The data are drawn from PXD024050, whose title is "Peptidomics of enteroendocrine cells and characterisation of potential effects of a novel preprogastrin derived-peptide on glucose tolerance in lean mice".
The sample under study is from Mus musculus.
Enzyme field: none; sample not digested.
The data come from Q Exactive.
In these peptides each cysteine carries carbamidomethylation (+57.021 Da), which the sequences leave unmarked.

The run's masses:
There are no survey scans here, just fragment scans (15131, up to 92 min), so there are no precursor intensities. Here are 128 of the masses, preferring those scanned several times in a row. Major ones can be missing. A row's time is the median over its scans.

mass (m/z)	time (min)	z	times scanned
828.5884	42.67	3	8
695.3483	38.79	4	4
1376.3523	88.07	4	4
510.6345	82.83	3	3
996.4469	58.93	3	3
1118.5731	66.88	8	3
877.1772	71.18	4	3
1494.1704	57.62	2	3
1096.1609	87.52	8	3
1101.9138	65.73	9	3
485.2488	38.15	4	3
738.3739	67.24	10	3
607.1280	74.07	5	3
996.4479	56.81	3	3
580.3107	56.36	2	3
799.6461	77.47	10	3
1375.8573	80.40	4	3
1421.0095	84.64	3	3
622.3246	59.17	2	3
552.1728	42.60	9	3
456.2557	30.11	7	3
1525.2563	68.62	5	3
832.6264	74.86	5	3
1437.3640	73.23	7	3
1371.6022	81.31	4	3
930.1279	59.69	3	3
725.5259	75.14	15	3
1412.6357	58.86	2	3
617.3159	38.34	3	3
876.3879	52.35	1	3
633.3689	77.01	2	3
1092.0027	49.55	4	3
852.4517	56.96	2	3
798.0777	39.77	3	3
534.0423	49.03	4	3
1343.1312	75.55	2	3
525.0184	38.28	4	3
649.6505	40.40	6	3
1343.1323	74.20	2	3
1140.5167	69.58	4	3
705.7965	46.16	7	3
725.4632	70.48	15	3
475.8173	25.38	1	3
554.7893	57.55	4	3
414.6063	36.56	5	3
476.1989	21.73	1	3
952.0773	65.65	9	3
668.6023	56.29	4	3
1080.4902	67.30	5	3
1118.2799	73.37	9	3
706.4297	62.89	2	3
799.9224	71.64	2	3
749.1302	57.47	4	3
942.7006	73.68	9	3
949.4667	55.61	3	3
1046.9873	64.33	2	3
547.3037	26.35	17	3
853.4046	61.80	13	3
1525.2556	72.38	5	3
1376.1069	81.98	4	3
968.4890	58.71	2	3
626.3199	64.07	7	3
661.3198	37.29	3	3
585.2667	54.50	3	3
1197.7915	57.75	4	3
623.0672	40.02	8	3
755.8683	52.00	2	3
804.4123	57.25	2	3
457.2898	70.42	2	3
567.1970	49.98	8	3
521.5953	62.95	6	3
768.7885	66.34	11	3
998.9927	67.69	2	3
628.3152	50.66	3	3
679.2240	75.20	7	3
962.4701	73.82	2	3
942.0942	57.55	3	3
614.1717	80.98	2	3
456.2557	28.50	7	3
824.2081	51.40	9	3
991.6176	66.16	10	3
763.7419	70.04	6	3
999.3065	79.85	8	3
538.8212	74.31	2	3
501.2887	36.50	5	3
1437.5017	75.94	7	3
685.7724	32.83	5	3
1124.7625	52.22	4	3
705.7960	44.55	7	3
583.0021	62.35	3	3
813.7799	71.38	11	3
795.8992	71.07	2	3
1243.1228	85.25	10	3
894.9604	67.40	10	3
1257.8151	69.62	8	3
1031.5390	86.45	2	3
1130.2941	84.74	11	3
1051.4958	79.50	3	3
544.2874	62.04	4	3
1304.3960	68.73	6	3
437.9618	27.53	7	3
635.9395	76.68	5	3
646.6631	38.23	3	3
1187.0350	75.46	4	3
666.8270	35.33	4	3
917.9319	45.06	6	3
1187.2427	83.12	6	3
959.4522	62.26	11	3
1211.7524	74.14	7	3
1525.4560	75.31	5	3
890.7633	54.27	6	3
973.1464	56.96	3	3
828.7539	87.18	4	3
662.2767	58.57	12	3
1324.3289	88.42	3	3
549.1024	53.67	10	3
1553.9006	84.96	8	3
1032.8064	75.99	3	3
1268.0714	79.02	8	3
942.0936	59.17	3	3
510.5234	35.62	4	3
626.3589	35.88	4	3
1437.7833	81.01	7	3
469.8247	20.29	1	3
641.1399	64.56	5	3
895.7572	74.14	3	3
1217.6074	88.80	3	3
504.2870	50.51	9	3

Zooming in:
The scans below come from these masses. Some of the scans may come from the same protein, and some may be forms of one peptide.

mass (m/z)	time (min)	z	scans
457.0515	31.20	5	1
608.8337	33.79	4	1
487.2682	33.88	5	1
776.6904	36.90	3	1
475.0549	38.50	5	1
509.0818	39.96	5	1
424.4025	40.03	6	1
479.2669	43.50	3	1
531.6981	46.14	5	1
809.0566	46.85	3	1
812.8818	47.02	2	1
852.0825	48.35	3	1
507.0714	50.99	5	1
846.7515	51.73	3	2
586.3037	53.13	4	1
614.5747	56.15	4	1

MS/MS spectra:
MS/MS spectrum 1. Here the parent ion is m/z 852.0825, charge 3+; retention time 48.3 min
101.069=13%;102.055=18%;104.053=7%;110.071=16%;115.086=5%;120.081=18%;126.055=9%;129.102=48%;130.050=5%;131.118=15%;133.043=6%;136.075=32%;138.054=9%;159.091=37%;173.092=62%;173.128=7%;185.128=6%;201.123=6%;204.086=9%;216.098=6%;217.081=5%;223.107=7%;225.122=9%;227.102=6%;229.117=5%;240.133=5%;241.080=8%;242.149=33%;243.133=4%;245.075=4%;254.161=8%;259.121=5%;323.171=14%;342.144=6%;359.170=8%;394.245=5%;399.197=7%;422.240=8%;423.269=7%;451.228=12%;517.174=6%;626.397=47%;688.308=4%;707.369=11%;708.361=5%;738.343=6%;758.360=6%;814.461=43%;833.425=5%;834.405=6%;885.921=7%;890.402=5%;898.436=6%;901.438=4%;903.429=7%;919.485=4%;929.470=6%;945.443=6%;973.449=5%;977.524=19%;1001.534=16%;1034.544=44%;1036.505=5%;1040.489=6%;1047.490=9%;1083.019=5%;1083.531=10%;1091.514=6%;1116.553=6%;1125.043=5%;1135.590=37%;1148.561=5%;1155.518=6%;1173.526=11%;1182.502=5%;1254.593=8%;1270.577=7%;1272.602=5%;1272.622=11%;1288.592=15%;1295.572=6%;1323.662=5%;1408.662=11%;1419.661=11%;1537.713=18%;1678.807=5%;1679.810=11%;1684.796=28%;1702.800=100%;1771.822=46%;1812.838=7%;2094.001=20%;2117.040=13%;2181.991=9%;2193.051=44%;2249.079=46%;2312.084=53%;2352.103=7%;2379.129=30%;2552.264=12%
ID: LQM(+15.99)GTNRGASQAGMTGYGMPRQIL
P(correct): 0.95
Peak annotations: 104.05 M immonium; 136.08 Y immonium; 216.10 GAS internal; 225.12 b2-17; 242.15 b2; 626.40 y5; 814.46 y7; 890.40 b18-18^2; 945.44 b9; 977.52 y8; 1034.54 y9; 1083.53 y21^2; 1091.51 b21^2; 1135.59 y10; 1155.52 b22^2; 1270.58 b13-18; 1288.59 b13; 1323.66 y12; 1419.66 b14; 2181.99 b21; 2249.08 y22-64

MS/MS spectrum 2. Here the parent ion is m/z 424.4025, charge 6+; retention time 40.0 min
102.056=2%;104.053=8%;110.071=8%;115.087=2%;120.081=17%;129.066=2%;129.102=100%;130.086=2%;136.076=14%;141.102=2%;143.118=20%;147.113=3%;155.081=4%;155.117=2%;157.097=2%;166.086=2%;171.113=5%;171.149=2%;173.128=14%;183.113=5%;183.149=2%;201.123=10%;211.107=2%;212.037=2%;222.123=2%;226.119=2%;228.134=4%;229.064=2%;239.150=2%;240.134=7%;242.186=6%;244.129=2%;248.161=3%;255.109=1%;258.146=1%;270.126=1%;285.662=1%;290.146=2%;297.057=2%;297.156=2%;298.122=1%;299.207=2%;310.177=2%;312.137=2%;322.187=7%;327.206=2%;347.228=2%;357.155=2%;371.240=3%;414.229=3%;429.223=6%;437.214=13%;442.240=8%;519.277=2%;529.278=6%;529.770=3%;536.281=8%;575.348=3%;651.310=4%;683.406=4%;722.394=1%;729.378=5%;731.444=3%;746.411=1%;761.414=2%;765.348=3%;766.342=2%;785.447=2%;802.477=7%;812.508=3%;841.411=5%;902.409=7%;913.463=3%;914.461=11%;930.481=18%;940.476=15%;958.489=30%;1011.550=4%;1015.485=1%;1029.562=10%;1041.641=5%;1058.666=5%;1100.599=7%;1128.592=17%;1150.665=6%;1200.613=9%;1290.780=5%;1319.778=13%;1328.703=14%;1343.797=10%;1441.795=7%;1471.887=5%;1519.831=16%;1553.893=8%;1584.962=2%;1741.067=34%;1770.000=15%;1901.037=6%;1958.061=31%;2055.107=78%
ID: LNMKPGMSLKIKGKIHNDVDRF
P(correct): 0.99
Peak annotations: 104.05 M immonium; 110.07 H immonium; 120.08 F immonium; 166.09 y1; 211.11 b2-17; 228.13 b2; 299.21 IKG internal; 322.19 y2; 437.21 y3; 536.28 y4; 651.31 y5; 765.35 y6; 785.45 y13^2; 841.41 b8-18; 902.41 y7; 1015.49 y8; 1100.60 b10; 1200.61 y10; 1328.70 y11; 1441.80 y12; 1770.00 y15; 1901.04 y16; 1958.06 y17; 2055.11 y18

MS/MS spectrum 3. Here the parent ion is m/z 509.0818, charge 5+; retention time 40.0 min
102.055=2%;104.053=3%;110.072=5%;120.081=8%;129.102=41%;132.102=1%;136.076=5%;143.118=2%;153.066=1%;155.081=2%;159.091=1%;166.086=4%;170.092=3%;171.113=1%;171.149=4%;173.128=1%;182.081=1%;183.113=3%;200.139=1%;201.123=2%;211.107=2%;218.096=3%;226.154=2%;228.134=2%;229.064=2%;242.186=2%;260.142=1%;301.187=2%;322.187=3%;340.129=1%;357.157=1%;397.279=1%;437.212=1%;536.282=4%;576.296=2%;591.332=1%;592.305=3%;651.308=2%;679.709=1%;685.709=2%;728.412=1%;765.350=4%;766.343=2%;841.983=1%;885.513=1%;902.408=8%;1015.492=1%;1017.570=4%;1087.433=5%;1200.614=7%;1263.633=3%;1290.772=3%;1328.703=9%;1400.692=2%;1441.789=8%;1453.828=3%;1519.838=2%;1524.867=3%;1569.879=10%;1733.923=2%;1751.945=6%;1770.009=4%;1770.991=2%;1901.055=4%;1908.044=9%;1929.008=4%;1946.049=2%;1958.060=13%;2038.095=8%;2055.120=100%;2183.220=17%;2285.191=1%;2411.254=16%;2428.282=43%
Same neutral mass as scan 2, at another charge and at about the same time. The peaks in common include scan 2's y8, y10, y11, y12, y15, y16, y17 and y18.
ID: LNMKPGMSLKIKGKIHNDVDRF
P(correct): 0.99
Peak annotations: 104.05 M immonium; 110.07 H immonium; 120.08 F immonium; 155.08 PG internal; 166.09 y1; 173.13 SL-28 internal; 183.11 SL-18 internal; 200.14 a2; 201.12 SL internal; 211.11 b2-17; 226.15 KP internal; 228.13 b2; 242.19 LK internal; 260.14 MK internal; 322.19 y2; 437.21 y3; 536.28 y4; 651.31 y5; 685.71 y18^3; 728.41 y19^3; 765.35 y6; 841.98 y14^2; 885.51 y15^2; 902.41 y7; 1015.49 y8; 1200.61 y10; 1328.70 y11; 1441.79 y12; 1569.88 y13; 1770.01 y15; 1901.06 y16; 1958.06 y17; 2038.10 y18-17; 2055.12 y18; 2183.22 y19; 2411.25 y21-17; 2428.28 y21

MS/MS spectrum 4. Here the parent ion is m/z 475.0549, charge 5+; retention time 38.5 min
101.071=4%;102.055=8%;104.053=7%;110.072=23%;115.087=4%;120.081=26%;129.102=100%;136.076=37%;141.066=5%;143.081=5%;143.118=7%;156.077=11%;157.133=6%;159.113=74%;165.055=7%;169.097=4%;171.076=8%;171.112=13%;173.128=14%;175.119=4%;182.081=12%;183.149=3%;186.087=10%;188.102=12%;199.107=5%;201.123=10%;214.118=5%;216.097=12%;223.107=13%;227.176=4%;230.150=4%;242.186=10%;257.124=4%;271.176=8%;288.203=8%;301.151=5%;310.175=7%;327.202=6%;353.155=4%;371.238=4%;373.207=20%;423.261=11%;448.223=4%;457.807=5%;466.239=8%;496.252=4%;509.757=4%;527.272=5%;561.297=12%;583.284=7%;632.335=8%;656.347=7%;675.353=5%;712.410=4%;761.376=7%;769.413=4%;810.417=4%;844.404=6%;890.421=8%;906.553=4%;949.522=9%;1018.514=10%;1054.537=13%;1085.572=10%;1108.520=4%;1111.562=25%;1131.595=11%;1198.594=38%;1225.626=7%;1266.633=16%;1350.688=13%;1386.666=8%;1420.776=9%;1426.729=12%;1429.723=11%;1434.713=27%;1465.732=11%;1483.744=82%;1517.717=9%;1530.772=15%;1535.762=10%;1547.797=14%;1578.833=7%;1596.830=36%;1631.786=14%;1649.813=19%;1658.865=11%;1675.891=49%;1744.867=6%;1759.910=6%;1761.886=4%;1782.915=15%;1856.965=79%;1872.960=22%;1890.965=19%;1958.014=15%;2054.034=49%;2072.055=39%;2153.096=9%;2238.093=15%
ID: ISVNTPTKTYGMGKGRAADLKY
P(correct): 0.98
Peak annotations: 104.05 M immonium; 136.08 Y immonium; 173.13 a2; 182.08 y1; 201.12 b2; 301.15 SVN internal; 310.18 y2; 327.20 PTK internal; 423.26 y3; 1429.72 y13; 1530.77 y14; 1658.87 y15; 1759.91 y16; 1856.97 y17; 1958.01 y18; 2054.03 y19-18; 2072.06 y19; 2153.10 y20-18

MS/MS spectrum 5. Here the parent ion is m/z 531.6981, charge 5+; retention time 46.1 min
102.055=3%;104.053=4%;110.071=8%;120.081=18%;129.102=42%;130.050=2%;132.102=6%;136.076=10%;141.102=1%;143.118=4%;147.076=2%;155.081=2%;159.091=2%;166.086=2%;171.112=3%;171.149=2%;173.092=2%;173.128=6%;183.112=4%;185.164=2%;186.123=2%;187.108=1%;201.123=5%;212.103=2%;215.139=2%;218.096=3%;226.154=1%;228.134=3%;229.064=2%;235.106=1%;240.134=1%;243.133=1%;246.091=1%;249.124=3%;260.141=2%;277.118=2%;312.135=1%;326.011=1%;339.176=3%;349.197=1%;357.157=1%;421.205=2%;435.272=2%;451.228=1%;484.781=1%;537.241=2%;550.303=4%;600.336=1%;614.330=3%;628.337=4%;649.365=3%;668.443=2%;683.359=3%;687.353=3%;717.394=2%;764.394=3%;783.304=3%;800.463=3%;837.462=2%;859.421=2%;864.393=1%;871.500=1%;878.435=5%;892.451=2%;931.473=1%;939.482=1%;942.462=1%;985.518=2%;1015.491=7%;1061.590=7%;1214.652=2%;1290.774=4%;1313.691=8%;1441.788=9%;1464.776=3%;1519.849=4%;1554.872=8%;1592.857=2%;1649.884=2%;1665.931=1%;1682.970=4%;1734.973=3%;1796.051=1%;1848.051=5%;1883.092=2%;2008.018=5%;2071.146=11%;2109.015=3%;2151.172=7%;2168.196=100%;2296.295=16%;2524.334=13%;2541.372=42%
Compared with scan 3, the neutral mass is about 113.08 Da heavier. The peaks in common include that scan's b2. Moved by the same mass: that scan's y2 to 435.27 (y3 here), y3 to 550.30 (y4 here), y4 to 649.37 (y5 here), y5 to 764.39 (y6 here), y6 to 878.44 (y7 here).
ID: LNMKPGMSLKIKGKIHNDVDRFL
P(correct): 0.99
Peak annotations: 104.05 M immonium; 110.07 H immonium; 120.08 F immonium; 132.10 y1; 155.08 PG internal; 173.13 SL-28 internal; 183.11 SL-18 internal; 186.12 KG internal; 201.12 SL internal; 218.10 NM-28 internal; 226.15 KP internal; 228.13 b2; 246.09 NM internal; 260.14 MK internal; 421.21 b8-18^2; 435.27 y3; 550.30 y4; 614.33 PGMSLK internal; 649.37 y5; 764.39 y6; 859.42 b8; 878.44 y7; 1015.49 y8; 1313.69 y11; 1441.79 y12; 1554.87 y13; 1665.93 y14-17; 1682.97 y14; 1796.05 y15; 1883.09 y16; 2071.15 y18; 2151.17 y19-17; 2168.20 y19; 2296.30 y20; 2524.33 y22-17; 2541.37 y22

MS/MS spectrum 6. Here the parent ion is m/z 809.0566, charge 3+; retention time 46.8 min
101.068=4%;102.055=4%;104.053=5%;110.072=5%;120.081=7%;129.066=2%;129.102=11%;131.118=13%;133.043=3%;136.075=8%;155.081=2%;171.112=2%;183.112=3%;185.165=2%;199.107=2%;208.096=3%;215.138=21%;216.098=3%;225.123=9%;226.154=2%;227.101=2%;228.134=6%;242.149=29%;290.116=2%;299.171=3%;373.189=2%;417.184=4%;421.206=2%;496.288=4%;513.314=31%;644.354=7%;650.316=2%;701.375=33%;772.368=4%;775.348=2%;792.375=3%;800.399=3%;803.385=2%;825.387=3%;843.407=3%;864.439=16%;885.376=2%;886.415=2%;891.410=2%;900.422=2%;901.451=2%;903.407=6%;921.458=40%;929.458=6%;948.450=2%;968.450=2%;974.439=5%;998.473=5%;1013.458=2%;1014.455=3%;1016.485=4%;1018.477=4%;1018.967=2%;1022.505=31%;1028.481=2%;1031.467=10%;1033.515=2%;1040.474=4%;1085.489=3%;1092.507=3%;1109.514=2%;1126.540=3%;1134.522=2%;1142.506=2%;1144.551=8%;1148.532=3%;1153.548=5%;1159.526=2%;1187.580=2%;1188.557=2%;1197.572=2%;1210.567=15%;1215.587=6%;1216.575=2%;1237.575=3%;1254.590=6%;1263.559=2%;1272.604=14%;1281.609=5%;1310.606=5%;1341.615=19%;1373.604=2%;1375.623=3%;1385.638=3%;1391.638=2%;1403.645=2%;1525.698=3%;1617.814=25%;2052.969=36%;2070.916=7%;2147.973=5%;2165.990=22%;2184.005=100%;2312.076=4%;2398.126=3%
ID: LQMGTNRGASQAGMTGYGMPRQI
P(correct): 0.99
Peak annotations: 104.05 M immonium; 129.07 GA internal; 136.08 Y immonium; 216.10 TN internal; 225.12 b2-17; 242.15 b2; 290.12 MGT internal; 373.19 b3; 421.21 b8-17^2; 496.29 y4-17; 513.31 y4; 644.35 y5; 701.38 y6; 803.39 prec-17^3; 864.44 y7; 891.41 b18^2; 921.46 y8; 929.46 b9; 998.47 y19^2; 1016.49 b10; 1018.48 y20-17^2; 1022.51 y9; 1092.51 y21^2; 1126.54 b11-18; 1144.55 b11; 1153.55 y10; 1197.57 b12-18; 1210.57 y11; 1215.59 b12; 1254.59 b13-18; 1272.60 b13; 1281.61 y12; 1385.64 b14-18; 1403.65 b14; 2052.97 y20; 2147.97 b21-18; 2165.99 b21; 2184.01 y21; 2312.08 y22

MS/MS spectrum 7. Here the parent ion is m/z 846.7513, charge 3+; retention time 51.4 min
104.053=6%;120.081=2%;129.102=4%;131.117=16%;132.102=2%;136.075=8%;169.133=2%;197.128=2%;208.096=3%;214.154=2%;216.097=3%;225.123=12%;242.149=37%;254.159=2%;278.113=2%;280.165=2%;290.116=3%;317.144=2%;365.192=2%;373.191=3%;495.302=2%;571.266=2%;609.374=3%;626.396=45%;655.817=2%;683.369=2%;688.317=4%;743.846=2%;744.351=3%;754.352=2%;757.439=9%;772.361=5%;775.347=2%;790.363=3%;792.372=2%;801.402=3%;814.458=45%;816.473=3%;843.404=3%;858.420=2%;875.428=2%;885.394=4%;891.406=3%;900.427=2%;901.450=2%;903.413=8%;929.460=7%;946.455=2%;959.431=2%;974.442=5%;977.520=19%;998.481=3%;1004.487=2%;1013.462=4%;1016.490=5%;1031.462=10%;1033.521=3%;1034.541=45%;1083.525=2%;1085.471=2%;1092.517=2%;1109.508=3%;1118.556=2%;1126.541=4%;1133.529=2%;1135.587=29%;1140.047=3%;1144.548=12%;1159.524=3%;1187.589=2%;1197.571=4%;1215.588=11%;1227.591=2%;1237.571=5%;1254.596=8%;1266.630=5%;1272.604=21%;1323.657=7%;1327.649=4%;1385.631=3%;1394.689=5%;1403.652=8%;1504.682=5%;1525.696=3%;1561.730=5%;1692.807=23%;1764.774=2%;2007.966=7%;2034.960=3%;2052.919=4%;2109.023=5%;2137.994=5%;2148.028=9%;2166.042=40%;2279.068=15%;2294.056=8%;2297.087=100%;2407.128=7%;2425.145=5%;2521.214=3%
Compared with scan 1, the neutral mass is about 15.99 Da lighter. The peaks in common include that scan's b2, y5, y7, y8, y9, y10 and y12. Shifted by that mass: scan 1's b9 to 929.46, b13 to 1272.60, b14 to 1403.65.
ID: LQMGTNRGASQAGMTGYGMPRQIL
P(correct): 0.99
Peak annotations: 104.05 M immonium; 132.10 y1; 136.08 Y immonium; 214.15 a2; 216.10 TN internal; 225.12 b2-17; 242.15 b2; 254.16 PR internal; 278.11 GYG internal; 290.12 MGT internal; 373.19 b3; 495.30 PRQI internal; 609.37 y5-17; 626.40 y5; 743.85 b15-18^2; 744.35 b15-18^2 isotope; 757.44 y6; 772.36 b16-18^2; 801.40 b7; 814.46 y7; 858.42 b8; 891.41 b18^2; 929.46 b9; 977.52 y8; 998.48 b10-18; 1004.49 y19^2; 1016.49 b10; 1034.54 y9; 1118.56 y10-17; 1126.54 b11-18; 1135.59 y10; 1140.05 y22-18^2; 1144.55 b11; 1187.59 a12; 1197.57 b12-18; 1215.59 b12; 1254.60 b13-18; 1266.63 y11; 1272.60 b13; 1323.66 y12; 1385.63 b14-18; 1394.69 y13; 1403.65 b14; 1504.68 b15; 1561.73 b16; 1764.77 b18-17; 2007.97 y19; 2109.02 y20; 2279.07 y22-18; 2294.06 b22; 2297.09 y22; 2407.13 b23; 2425.15 y23

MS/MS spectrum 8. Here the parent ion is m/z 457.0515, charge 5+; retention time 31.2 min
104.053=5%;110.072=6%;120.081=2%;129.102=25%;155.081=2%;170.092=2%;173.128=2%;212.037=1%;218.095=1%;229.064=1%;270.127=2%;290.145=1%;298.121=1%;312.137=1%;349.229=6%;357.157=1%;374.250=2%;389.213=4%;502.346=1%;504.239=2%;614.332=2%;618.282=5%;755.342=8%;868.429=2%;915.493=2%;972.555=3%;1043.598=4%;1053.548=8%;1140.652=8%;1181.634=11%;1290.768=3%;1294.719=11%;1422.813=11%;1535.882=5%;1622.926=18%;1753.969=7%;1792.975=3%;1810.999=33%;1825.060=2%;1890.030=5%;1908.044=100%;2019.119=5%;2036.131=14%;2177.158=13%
ID: NMKPGMSLKIKGKIHNDVDR
P(correct): 0.99
Peak annotations: 104.05 M immonium; 110.07 H immonium; 155.08 PG internal; 218.10 a2; 229.06 b2-17; 290.15 y2; 357.16 b3-17; 389.21 y3; 504.24 y4; 614.33 PGMSLK internal; 618.28 y5; 755.34 y6; 868.43 y7; 1053.55 y9; 1181.63 y10; 1294.72 y11; 1422.81 y12; 1622.93 y14; 1753.97 y15; 1792.98 y16-18; 1811.00 y16; 1890.03 y17-18; 1908.04 y17; 2019.12 y18-17; 2036.13 y18

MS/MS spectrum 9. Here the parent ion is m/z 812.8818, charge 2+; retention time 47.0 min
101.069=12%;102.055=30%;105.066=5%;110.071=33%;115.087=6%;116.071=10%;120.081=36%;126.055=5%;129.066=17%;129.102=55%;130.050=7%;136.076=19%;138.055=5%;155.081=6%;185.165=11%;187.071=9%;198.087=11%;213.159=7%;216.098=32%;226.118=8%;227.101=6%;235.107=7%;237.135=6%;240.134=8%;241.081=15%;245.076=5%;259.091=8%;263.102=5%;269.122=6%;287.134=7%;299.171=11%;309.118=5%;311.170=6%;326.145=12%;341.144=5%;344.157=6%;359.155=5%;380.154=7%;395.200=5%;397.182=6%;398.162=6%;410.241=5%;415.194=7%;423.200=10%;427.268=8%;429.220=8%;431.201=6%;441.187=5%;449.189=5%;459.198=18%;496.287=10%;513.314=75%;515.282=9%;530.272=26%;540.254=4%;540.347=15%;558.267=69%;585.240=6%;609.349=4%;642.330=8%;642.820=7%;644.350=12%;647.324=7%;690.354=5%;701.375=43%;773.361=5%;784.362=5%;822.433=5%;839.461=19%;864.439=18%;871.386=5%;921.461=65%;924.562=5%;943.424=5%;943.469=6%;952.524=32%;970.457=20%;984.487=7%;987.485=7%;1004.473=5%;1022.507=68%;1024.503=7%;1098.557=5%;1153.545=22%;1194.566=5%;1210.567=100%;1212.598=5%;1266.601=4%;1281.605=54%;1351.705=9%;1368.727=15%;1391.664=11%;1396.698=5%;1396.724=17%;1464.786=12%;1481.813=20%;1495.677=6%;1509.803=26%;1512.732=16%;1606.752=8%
Against scan 6, the neutral mass is about 800.40 Da lighter. Recurring here: that scan's y5, y6, y7, y8, y9, y10, y11 and y12. Moved by the same mass: that scan's b11 to 344.16 (b4 here), b12 to 415.19 (b5 here).
ID: GASQAGMTGYGMPRQI
P(correct): 0.99
Peak annotations: 129.07 b2; 136.08 Y immonium; 198.09 b3-18; 216.10 b3; 269.12 ASQ-18 internal; 287.13 ASQ internal; 326.15 b4-18; 344.16 b4; 397.18 b5-18; 398.16 b5-17; 415.19 b5; 496.29 y4-17; 513.31 y4; 585.24 b7-18; 644.35 y5; 701.38 y6; 864.44 y7; 921.46 y8; 1022.51 y9; 1153.55 y10; 1210.57 y11; 1281.61 y12; 1391.66 y13-18

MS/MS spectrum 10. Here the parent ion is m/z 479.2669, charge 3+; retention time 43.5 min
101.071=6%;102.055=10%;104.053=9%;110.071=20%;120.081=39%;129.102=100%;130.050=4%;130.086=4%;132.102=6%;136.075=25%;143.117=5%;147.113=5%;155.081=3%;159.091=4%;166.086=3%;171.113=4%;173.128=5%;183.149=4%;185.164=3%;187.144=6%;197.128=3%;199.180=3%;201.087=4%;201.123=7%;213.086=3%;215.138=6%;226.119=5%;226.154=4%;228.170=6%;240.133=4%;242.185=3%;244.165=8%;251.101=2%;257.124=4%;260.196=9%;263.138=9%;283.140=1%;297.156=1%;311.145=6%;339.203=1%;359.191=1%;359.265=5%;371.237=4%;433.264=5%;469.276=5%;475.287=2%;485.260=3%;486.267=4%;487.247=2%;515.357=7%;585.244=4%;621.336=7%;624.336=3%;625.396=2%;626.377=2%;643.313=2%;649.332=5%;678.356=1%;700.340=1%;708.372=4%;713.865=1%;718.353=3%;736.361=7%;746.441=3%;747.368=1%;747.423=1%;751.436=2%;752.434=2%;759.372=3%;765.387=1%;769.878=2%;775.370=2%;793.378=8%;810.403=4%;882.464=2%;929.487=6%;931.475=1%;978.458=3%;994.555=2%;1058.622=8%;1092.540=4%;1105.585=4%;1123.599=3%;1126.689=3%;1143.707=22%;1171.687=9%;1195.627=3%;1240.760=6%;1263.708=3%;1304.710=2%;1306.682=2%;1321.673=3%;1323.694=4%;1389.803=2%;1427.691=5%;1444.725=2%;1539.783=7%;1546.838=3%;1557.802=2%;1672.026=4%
ID: TLRDYSGQGVVKL
P(correct): 0.99
Peak annotations: 101.07 Q immonium; 132.10 y1; 136.08 Y immonium; 187.14 a2; 197.13 b2-18; 215.14 b2; 242.19 y2-18; 260.20 y2; 359.27 y3; 371.24 b3; 486.27 b4; 515.36 y5; 621.34 a5; 626.38 y6-17; 649.33 b5; 718.35 b6-18; 736.36 b6; 765.39 a7; 775.37 b7-18; 793.38 b7; 978.46 b9; 1304.71 b12

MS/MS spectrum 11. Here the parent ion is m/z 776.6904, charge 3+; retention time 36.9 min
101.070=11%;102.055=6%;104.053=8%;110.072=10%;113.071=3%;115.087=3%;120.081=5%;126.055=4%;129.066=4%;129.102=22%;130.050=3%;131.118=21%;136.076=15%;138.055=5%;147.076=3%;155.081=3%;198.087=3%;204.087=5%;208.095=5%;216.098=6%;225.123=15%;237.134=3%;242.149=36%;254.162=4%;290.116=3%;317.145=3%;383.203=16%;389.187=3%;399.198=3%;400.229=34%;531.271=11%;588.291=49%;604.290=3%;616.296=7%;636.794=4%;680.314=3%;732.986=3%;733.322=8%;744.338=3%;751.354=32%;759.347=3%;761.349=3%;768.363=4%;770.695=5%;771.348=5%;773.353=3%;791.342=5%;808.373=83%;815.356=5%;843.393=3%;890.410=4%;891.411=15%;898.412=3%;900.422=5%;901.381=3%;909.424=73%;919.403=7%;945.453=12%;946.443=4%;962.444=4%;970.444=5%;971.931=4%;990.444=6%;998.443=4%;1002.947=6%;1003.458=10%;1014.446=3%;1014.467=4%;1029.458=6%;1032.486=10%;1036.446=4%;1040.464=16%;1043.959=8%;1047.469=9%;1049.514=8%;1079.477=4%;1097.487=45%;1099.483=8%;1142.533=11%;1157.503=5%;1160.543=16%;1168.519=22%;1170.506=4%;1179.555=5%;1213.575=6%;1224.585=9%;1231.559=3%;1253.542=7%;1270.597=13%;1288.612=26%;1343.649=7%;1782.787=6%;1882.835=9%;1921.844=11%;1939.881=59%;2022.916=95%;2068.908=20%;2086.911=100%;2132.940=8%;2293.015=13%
Compared with scan 1, this peptide measures about 226.18 Da lighter. Shared peaks include that scan's b2, b9 and b13. Shifted by that mass: scan 1's y5 to 400.23 (y3 here), y7 to 588.29 (y5 here), y8 to 751.35 (y6 here), y9 to 808.37 (y7 here), y10 to 909.42 (y8 here).
ID: LQM(+15.99)GTNRGASQAGMTGYGMPRQ
P(correct): 0.99
Peak annotations: 101.07 Q immonium; 104.05 M immonium; 129.07 y1-18; 130.05 y1-17; 136.08 Y immonium; 147.08 y1; 198.09 TN-18 internal; 216.10 TN internal; 225.12 b2-17; 242.15 b2; 254.16 PR internal; 290.12 GMT internal; 383.20 y3-17; 389.19 b3; 400.23 y3; 531.27 y4; 588.29 y5; 616.30 b12^2; 751.35 y6; 770.70 prec-18^3; 791.34 y7-17; 808.37 y7; 891.41 y17^2; 909.42 y8; 945.45 b9; 970.44 y19^2; 1014.47 b10-18; 1032.49 b10; 1040.46 y9; 1043.96 y20^2; 1079.48 y10-18; 1097.49 y10; 1099.48 y21-17^2; 1142.53 b11-18; 1160.54 b11; 1168.52 y11; 1213.58 b12-18; 1270.60 b13-18; 1288.61 b13; 1939.88 y19; 2022.92 y20-64; 2068.91 y20-18; 2086.91 y20

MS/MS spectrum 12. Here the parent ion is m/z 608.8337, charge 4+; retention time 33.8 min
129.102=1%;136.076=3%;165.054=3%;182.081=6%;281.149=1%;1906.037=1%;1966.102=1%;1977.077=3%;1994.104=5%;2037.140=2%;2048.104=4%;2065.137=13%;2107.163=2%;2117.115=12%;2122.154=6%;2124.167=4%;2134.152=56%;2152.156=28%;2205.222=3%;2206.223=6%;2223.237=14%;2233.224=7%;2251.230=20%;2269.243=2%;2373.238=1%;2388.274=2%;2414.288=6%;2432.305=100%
ID: RSLGSVRTPSQRVRPASSAASVY
P(correct): 0.60
Peak annotations: 136.08 Y immonium; 182.08 y1; 281.15 y2; 1906.04 b18-17; 1966.10 a19; 1977.08 b19-17; 1994.10 b19; 2037.14 a20; 2048.10 b20-17; 2065.14 b20; 2124.17 a21; 2134.15 b21-18; 2152.16 b21; 2223.24 a22; 2233.22 b22-18; 2251.23 b22; 2432.31 prec

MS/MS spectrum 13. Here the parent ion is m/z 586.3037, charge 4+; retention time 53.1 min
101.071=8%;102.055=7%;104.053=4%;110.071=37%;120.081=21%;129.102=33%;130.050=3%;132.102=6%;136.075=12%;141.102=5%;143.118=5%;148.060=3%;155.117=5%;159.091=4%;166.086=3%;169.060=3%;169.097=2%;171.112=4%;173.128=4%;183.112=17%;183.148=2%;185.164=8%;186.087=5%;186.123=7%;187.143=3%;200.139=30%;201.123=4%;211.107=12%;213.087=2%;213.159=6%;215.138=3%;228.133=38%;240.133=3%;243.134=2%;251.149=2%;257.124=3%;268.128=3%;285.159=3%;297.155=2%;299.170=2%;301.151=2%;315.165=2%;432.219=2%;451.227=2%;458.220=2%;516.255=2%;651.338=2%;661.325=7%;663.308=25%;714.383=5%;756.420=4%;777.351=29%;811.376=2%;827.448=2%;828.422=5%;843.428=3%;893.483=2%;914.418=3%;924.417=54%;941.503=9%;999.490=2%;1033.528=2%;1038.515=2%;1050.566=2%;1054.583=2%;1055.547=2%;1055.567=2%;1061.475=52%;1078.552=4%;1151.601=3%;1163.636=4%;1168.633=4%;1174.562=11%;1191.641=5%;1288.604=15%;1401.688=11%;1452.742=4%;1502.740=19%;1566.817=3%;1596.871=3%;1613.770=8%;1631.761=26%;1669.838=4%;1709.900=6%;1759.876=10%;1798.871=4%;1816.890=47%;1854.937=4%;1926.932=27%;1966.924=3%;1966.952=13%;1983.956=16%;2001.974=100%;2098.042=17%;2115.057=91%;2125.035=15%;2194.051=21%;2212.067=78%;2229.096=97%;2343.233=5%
ID: INLGQGKETLNLHFNPRFDE
P(correct): 0.99
Peak annotations: 101.07 Q immonium; 102.06 E immonium; 110.07 H immonium; 120.08 F immonium; 130.05 y1-18; 143.12 LG-28 internal; 148.06 y1; 171.11 LG internal; 186.09 GQ internal; 186.12 GK internal; 187.14 TL-28 internal; 200.14 a2; 211.11 b2-17; 215.14 TL internal; 228.13 b2; 251.15 LH internal; 297.16 GKE-18 internal; 299.17 LGQ internal; 315.17 GKE internal; 458.22 ETLN internal; 516.26 PRFD internal; 663.31 y5; 777.35 y6; 924.42 y7; 941.50 b9; 1054.58 b10; 1061.48 y8; 1151.60 b11-17; 1168.63 b11; 1174.56 y9; 1288.60 y10; 1401.69 y11; 1502.74 y12; 1613.77 y13-18; 1759.88 y14; 1798.87 y15-18; 1816.89 y15; 1926.93 y16-18; 1983.96 y17-18; 2001.97 y17; 2098.04 y18-17; 2115.06 y18; 2212.07 y19-17; 2229.10 y19

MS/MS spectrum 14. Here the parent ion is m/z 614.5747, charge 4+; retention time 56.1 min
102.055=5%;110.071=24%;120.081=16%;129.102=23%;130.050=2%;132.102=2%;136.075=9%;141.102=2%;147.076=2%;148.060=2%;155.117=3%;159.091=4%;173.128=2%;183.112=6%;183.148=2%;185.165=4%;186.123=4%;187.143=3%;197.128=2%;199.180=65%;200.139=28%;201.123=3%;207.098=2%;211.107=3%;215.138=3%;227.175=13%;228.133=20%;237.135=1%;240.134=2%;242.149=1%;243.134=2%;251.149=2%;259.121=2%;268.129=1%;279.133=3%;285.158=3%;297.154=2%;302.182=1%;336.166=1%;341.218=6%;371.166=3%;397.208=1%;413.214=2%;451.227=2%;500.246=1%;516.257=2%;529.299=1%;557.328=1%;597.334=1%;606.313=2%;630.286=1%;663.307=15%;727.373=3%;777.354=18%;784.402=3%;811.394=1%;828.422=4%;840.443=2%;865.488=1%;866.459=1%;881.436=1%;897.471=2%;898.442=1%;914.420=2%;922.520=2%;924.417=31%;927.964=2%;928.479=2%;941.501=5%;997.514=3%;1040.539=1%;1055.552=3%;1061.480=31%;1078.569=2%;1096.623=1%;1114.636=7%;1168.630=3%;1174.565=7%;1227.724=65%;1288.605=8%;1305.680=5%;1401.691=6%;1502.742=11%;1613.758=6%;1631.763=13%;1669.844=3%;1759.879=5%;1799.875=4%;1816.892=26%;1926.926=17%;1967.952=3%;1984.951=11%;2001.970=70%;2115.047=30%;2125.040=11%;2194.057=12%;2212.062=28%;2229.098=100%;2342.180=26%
Compared with scan 13, this peptide measures about 113.08 Da heavier. Recurring here: scan 13's y10, y11, y12, y14, y15, y17, y18 and y19. Moved by the same mass: that scan's b2 to 341.22 (b3 here).
ID: LINLGQGKETLNLHFNPRFDE
P(correct): 0.99
Peak annotations: 102.06 E immonium; 110.07 H immonium; 120.08 F immonium; 130.05 y1-18; 148.06 y1; 186.12 GK internal; 187.14 TL-28 internal; 197.13 TL-18 internal; 199.18 a2; 200.14 IN-28 internal; 215.14 TL internal; 227.18 b2; 228.13 IN internal; 251.15 LH internal; 341.22 b3; 413.21 NLGQ internal; 516.26 PRFD internal; 663.31 y5; 777.35 y6; 924.42 y7; 1061.48 y8; 1174.57 y9; 1288.61 y10; 1401.69 y11; 1502.74 y12; 1613.76 y13-18; 1631.76 y13; 1759.88 y14; 1799.88 y15-17; 1816.89 y15; 1926.93 y16-18; 1984.95 y17-17; 2001.97 y17; 2115.05 y18; 2212.06 y19-17; 2229.10 y19; 2342.18 y20

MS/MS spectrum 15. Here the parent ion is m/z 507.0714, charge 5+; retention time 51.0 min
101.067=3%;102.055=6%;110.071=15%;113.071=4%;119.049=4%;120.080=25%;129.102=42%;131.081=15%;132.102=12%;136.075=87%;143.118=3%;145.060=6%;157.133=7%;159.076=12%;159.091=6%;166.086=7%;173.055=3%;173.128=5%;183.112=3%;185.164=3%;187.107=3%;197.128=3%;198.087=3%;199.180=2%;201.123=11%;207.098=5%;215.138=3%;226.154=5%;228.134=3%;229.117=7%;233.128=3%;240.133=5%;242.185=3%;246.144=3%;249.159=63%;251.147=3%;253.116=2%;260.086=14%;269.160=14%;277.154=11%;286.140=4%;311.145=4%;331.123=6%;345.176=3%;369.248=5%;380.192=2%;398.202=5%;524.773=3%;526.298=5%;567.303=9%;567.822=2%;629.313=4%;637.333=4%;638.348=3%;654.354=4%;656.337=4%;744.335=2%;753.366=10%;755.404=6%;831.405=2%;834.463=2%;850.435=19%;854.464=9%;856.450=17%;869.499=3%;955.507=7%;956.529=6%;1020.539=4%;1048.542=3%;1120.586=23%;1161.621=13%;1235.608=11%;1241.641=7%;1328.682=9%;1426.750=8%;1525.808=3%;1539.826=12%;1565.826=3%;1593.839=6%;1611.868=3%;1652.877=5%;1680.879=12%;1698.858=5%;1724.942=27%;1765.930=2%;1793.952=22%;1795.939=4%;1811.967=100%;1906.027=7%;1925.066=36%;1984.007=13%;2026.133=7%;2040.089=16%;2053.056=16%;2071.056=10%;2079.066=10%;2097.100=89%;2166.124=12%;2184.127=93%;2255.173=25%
ID: YIASGDISGKLRIWDTTQKEHL
P(correct): 0.99
Peak annotations: 102.06 E immonium; 110.07 H immonium; 131.08 AS-28 internal; 132.10 y1; 136.08 Y immonium; 145.06 SG internal; 159.08 AS internal; 159.09 W immonium; 173.06 GD internal; 173.13 IS-28 internal; 183.11 IS-18 internal; 201.12 IS internal; 229.12 DI internal; 242.19 KL internal; 249.16 a2; 251.15 y2-18; 260.09 SGD internal; 269.16 y2; 277.15 b2; 286.14 GDI internal; 331.12 ASGD internal; 380.19 y3-18; 398.20 y3; 526.30 y4; 637.33 y5-17; 654.35 y5; 755.40 y6; 834.46 y13^2; 854.46 y14-17^2; 856.45 y7; 1020.54 y17^2; 1426.75 y11; 1539.83 y12; 1724.94 y14; 1793.95 y15-18; 1811.97 y15; 1925.07 y16; 2040.09 y17; 2097.10 y18; 2166.12 y19-18; 2184.13 y19; 2255.17 y20

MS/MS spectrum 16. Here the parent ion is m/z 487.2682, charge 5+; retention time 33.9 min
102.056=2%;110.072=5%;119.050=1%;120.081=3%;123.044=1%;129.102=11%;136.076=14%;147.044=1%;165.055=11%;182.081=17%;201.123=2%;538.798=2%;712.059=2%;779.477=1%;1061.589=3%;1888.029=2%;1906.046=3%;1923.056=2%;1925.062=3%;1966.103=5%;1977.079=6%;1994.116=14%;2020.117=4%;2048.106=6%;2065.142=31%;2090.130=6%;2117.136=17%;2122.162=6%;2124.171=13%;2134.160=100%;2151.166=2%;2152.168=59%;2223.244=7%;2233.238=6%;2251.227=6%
ID: RSLGSVRTPSQRVRPASSAASVY
P(correct): 0.60
Peak annotations: 136.08 Y immonium; 182.08 y1; 201.12 SL internal; 1906.05 b18-17; 1923.06 b18; 1966.10 a19; 1977.08 b19-17; 1994.12 b19; 2048.11 b20-17; 2065.14 b20; 2124.17 a21; 2134.16 b21-18; 2152.17 b21; 2223.24 a22; 2233.24 b22-18; 2251.23 b22

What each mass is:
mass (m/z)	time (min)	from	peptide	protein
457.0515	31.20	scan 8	NMKPGMSLKIKGKIHNDVDR	Lgals2
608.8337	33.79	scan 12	RSLGSVRTPSQRVRPASSAASVY (uncertain)	Krt18 (or a close relative), if the peptide is right
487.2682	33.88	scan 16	RSLGSVRTPSQRVRPASSAASVY (uncertain)	Krt18 (or a close relative), if the peptide is right
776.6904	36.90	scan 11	LQM(+15.99)GTNRGASQAGMTGYGMPRQ	Tagln2
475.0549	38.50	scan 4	ISVNTPTKTYGMGKGRAADLKY	Ugdh
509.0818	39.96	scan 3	LNMKPGMSLKIKGKIHNDVDRF	Lgals2
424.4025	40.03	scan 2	LNMKPGMSLKIKGKIHNDVDRF	Lgals2
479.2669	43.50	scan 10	TLRDYSGQGVVKL	Wdr1
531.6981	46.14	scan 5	LNMKPGMSLKIKGKIHNDVDRFL	Lgals2
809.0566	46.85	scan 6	LQMGTNRGASQAGMTGYGMPRQI	Tagln2
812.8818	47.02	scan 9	GASQAGMTGYGMPRQI	Tagln2 (or a close relative)
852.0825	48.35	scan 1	LQM(+15.99)GTNRGASQAGMTGYGMPRQIL	Tagln2
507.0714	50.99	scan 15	YIASGDISGKLRIWDTTQKEHL	Wdr1
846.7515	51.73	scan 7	LQMGTNRGASQAGMTGYGMPRQIL	Tagln2
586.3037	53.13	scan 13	INLGQGKETLNLHFNPRFDE	Lgals2
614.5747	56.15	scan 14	LINLGQGKETLNLHFNPRFDE	Lgals2

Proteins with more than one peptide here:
- Scans 1, 6, 7, 9 and 11: 4 peptides of Transgelin-2 (Tagln2, Q9WVA4). These scans cover residues 176-199 of its 199 residues. 1 of the peptides could also come from a close relative.
- Scans 2, 3, 5, 8, 13 and 14: 5 peptides of Galectin-2 (Lgals2, Q9CQW5). These scans cover residues 10-52 of its 130 residues.
- Scans 10 and 15: 2 peptides of WD repeat-containing protein 1 (Wdr1, O88342). These scans cover residues 72-93 and 394-406 of its 606 residues.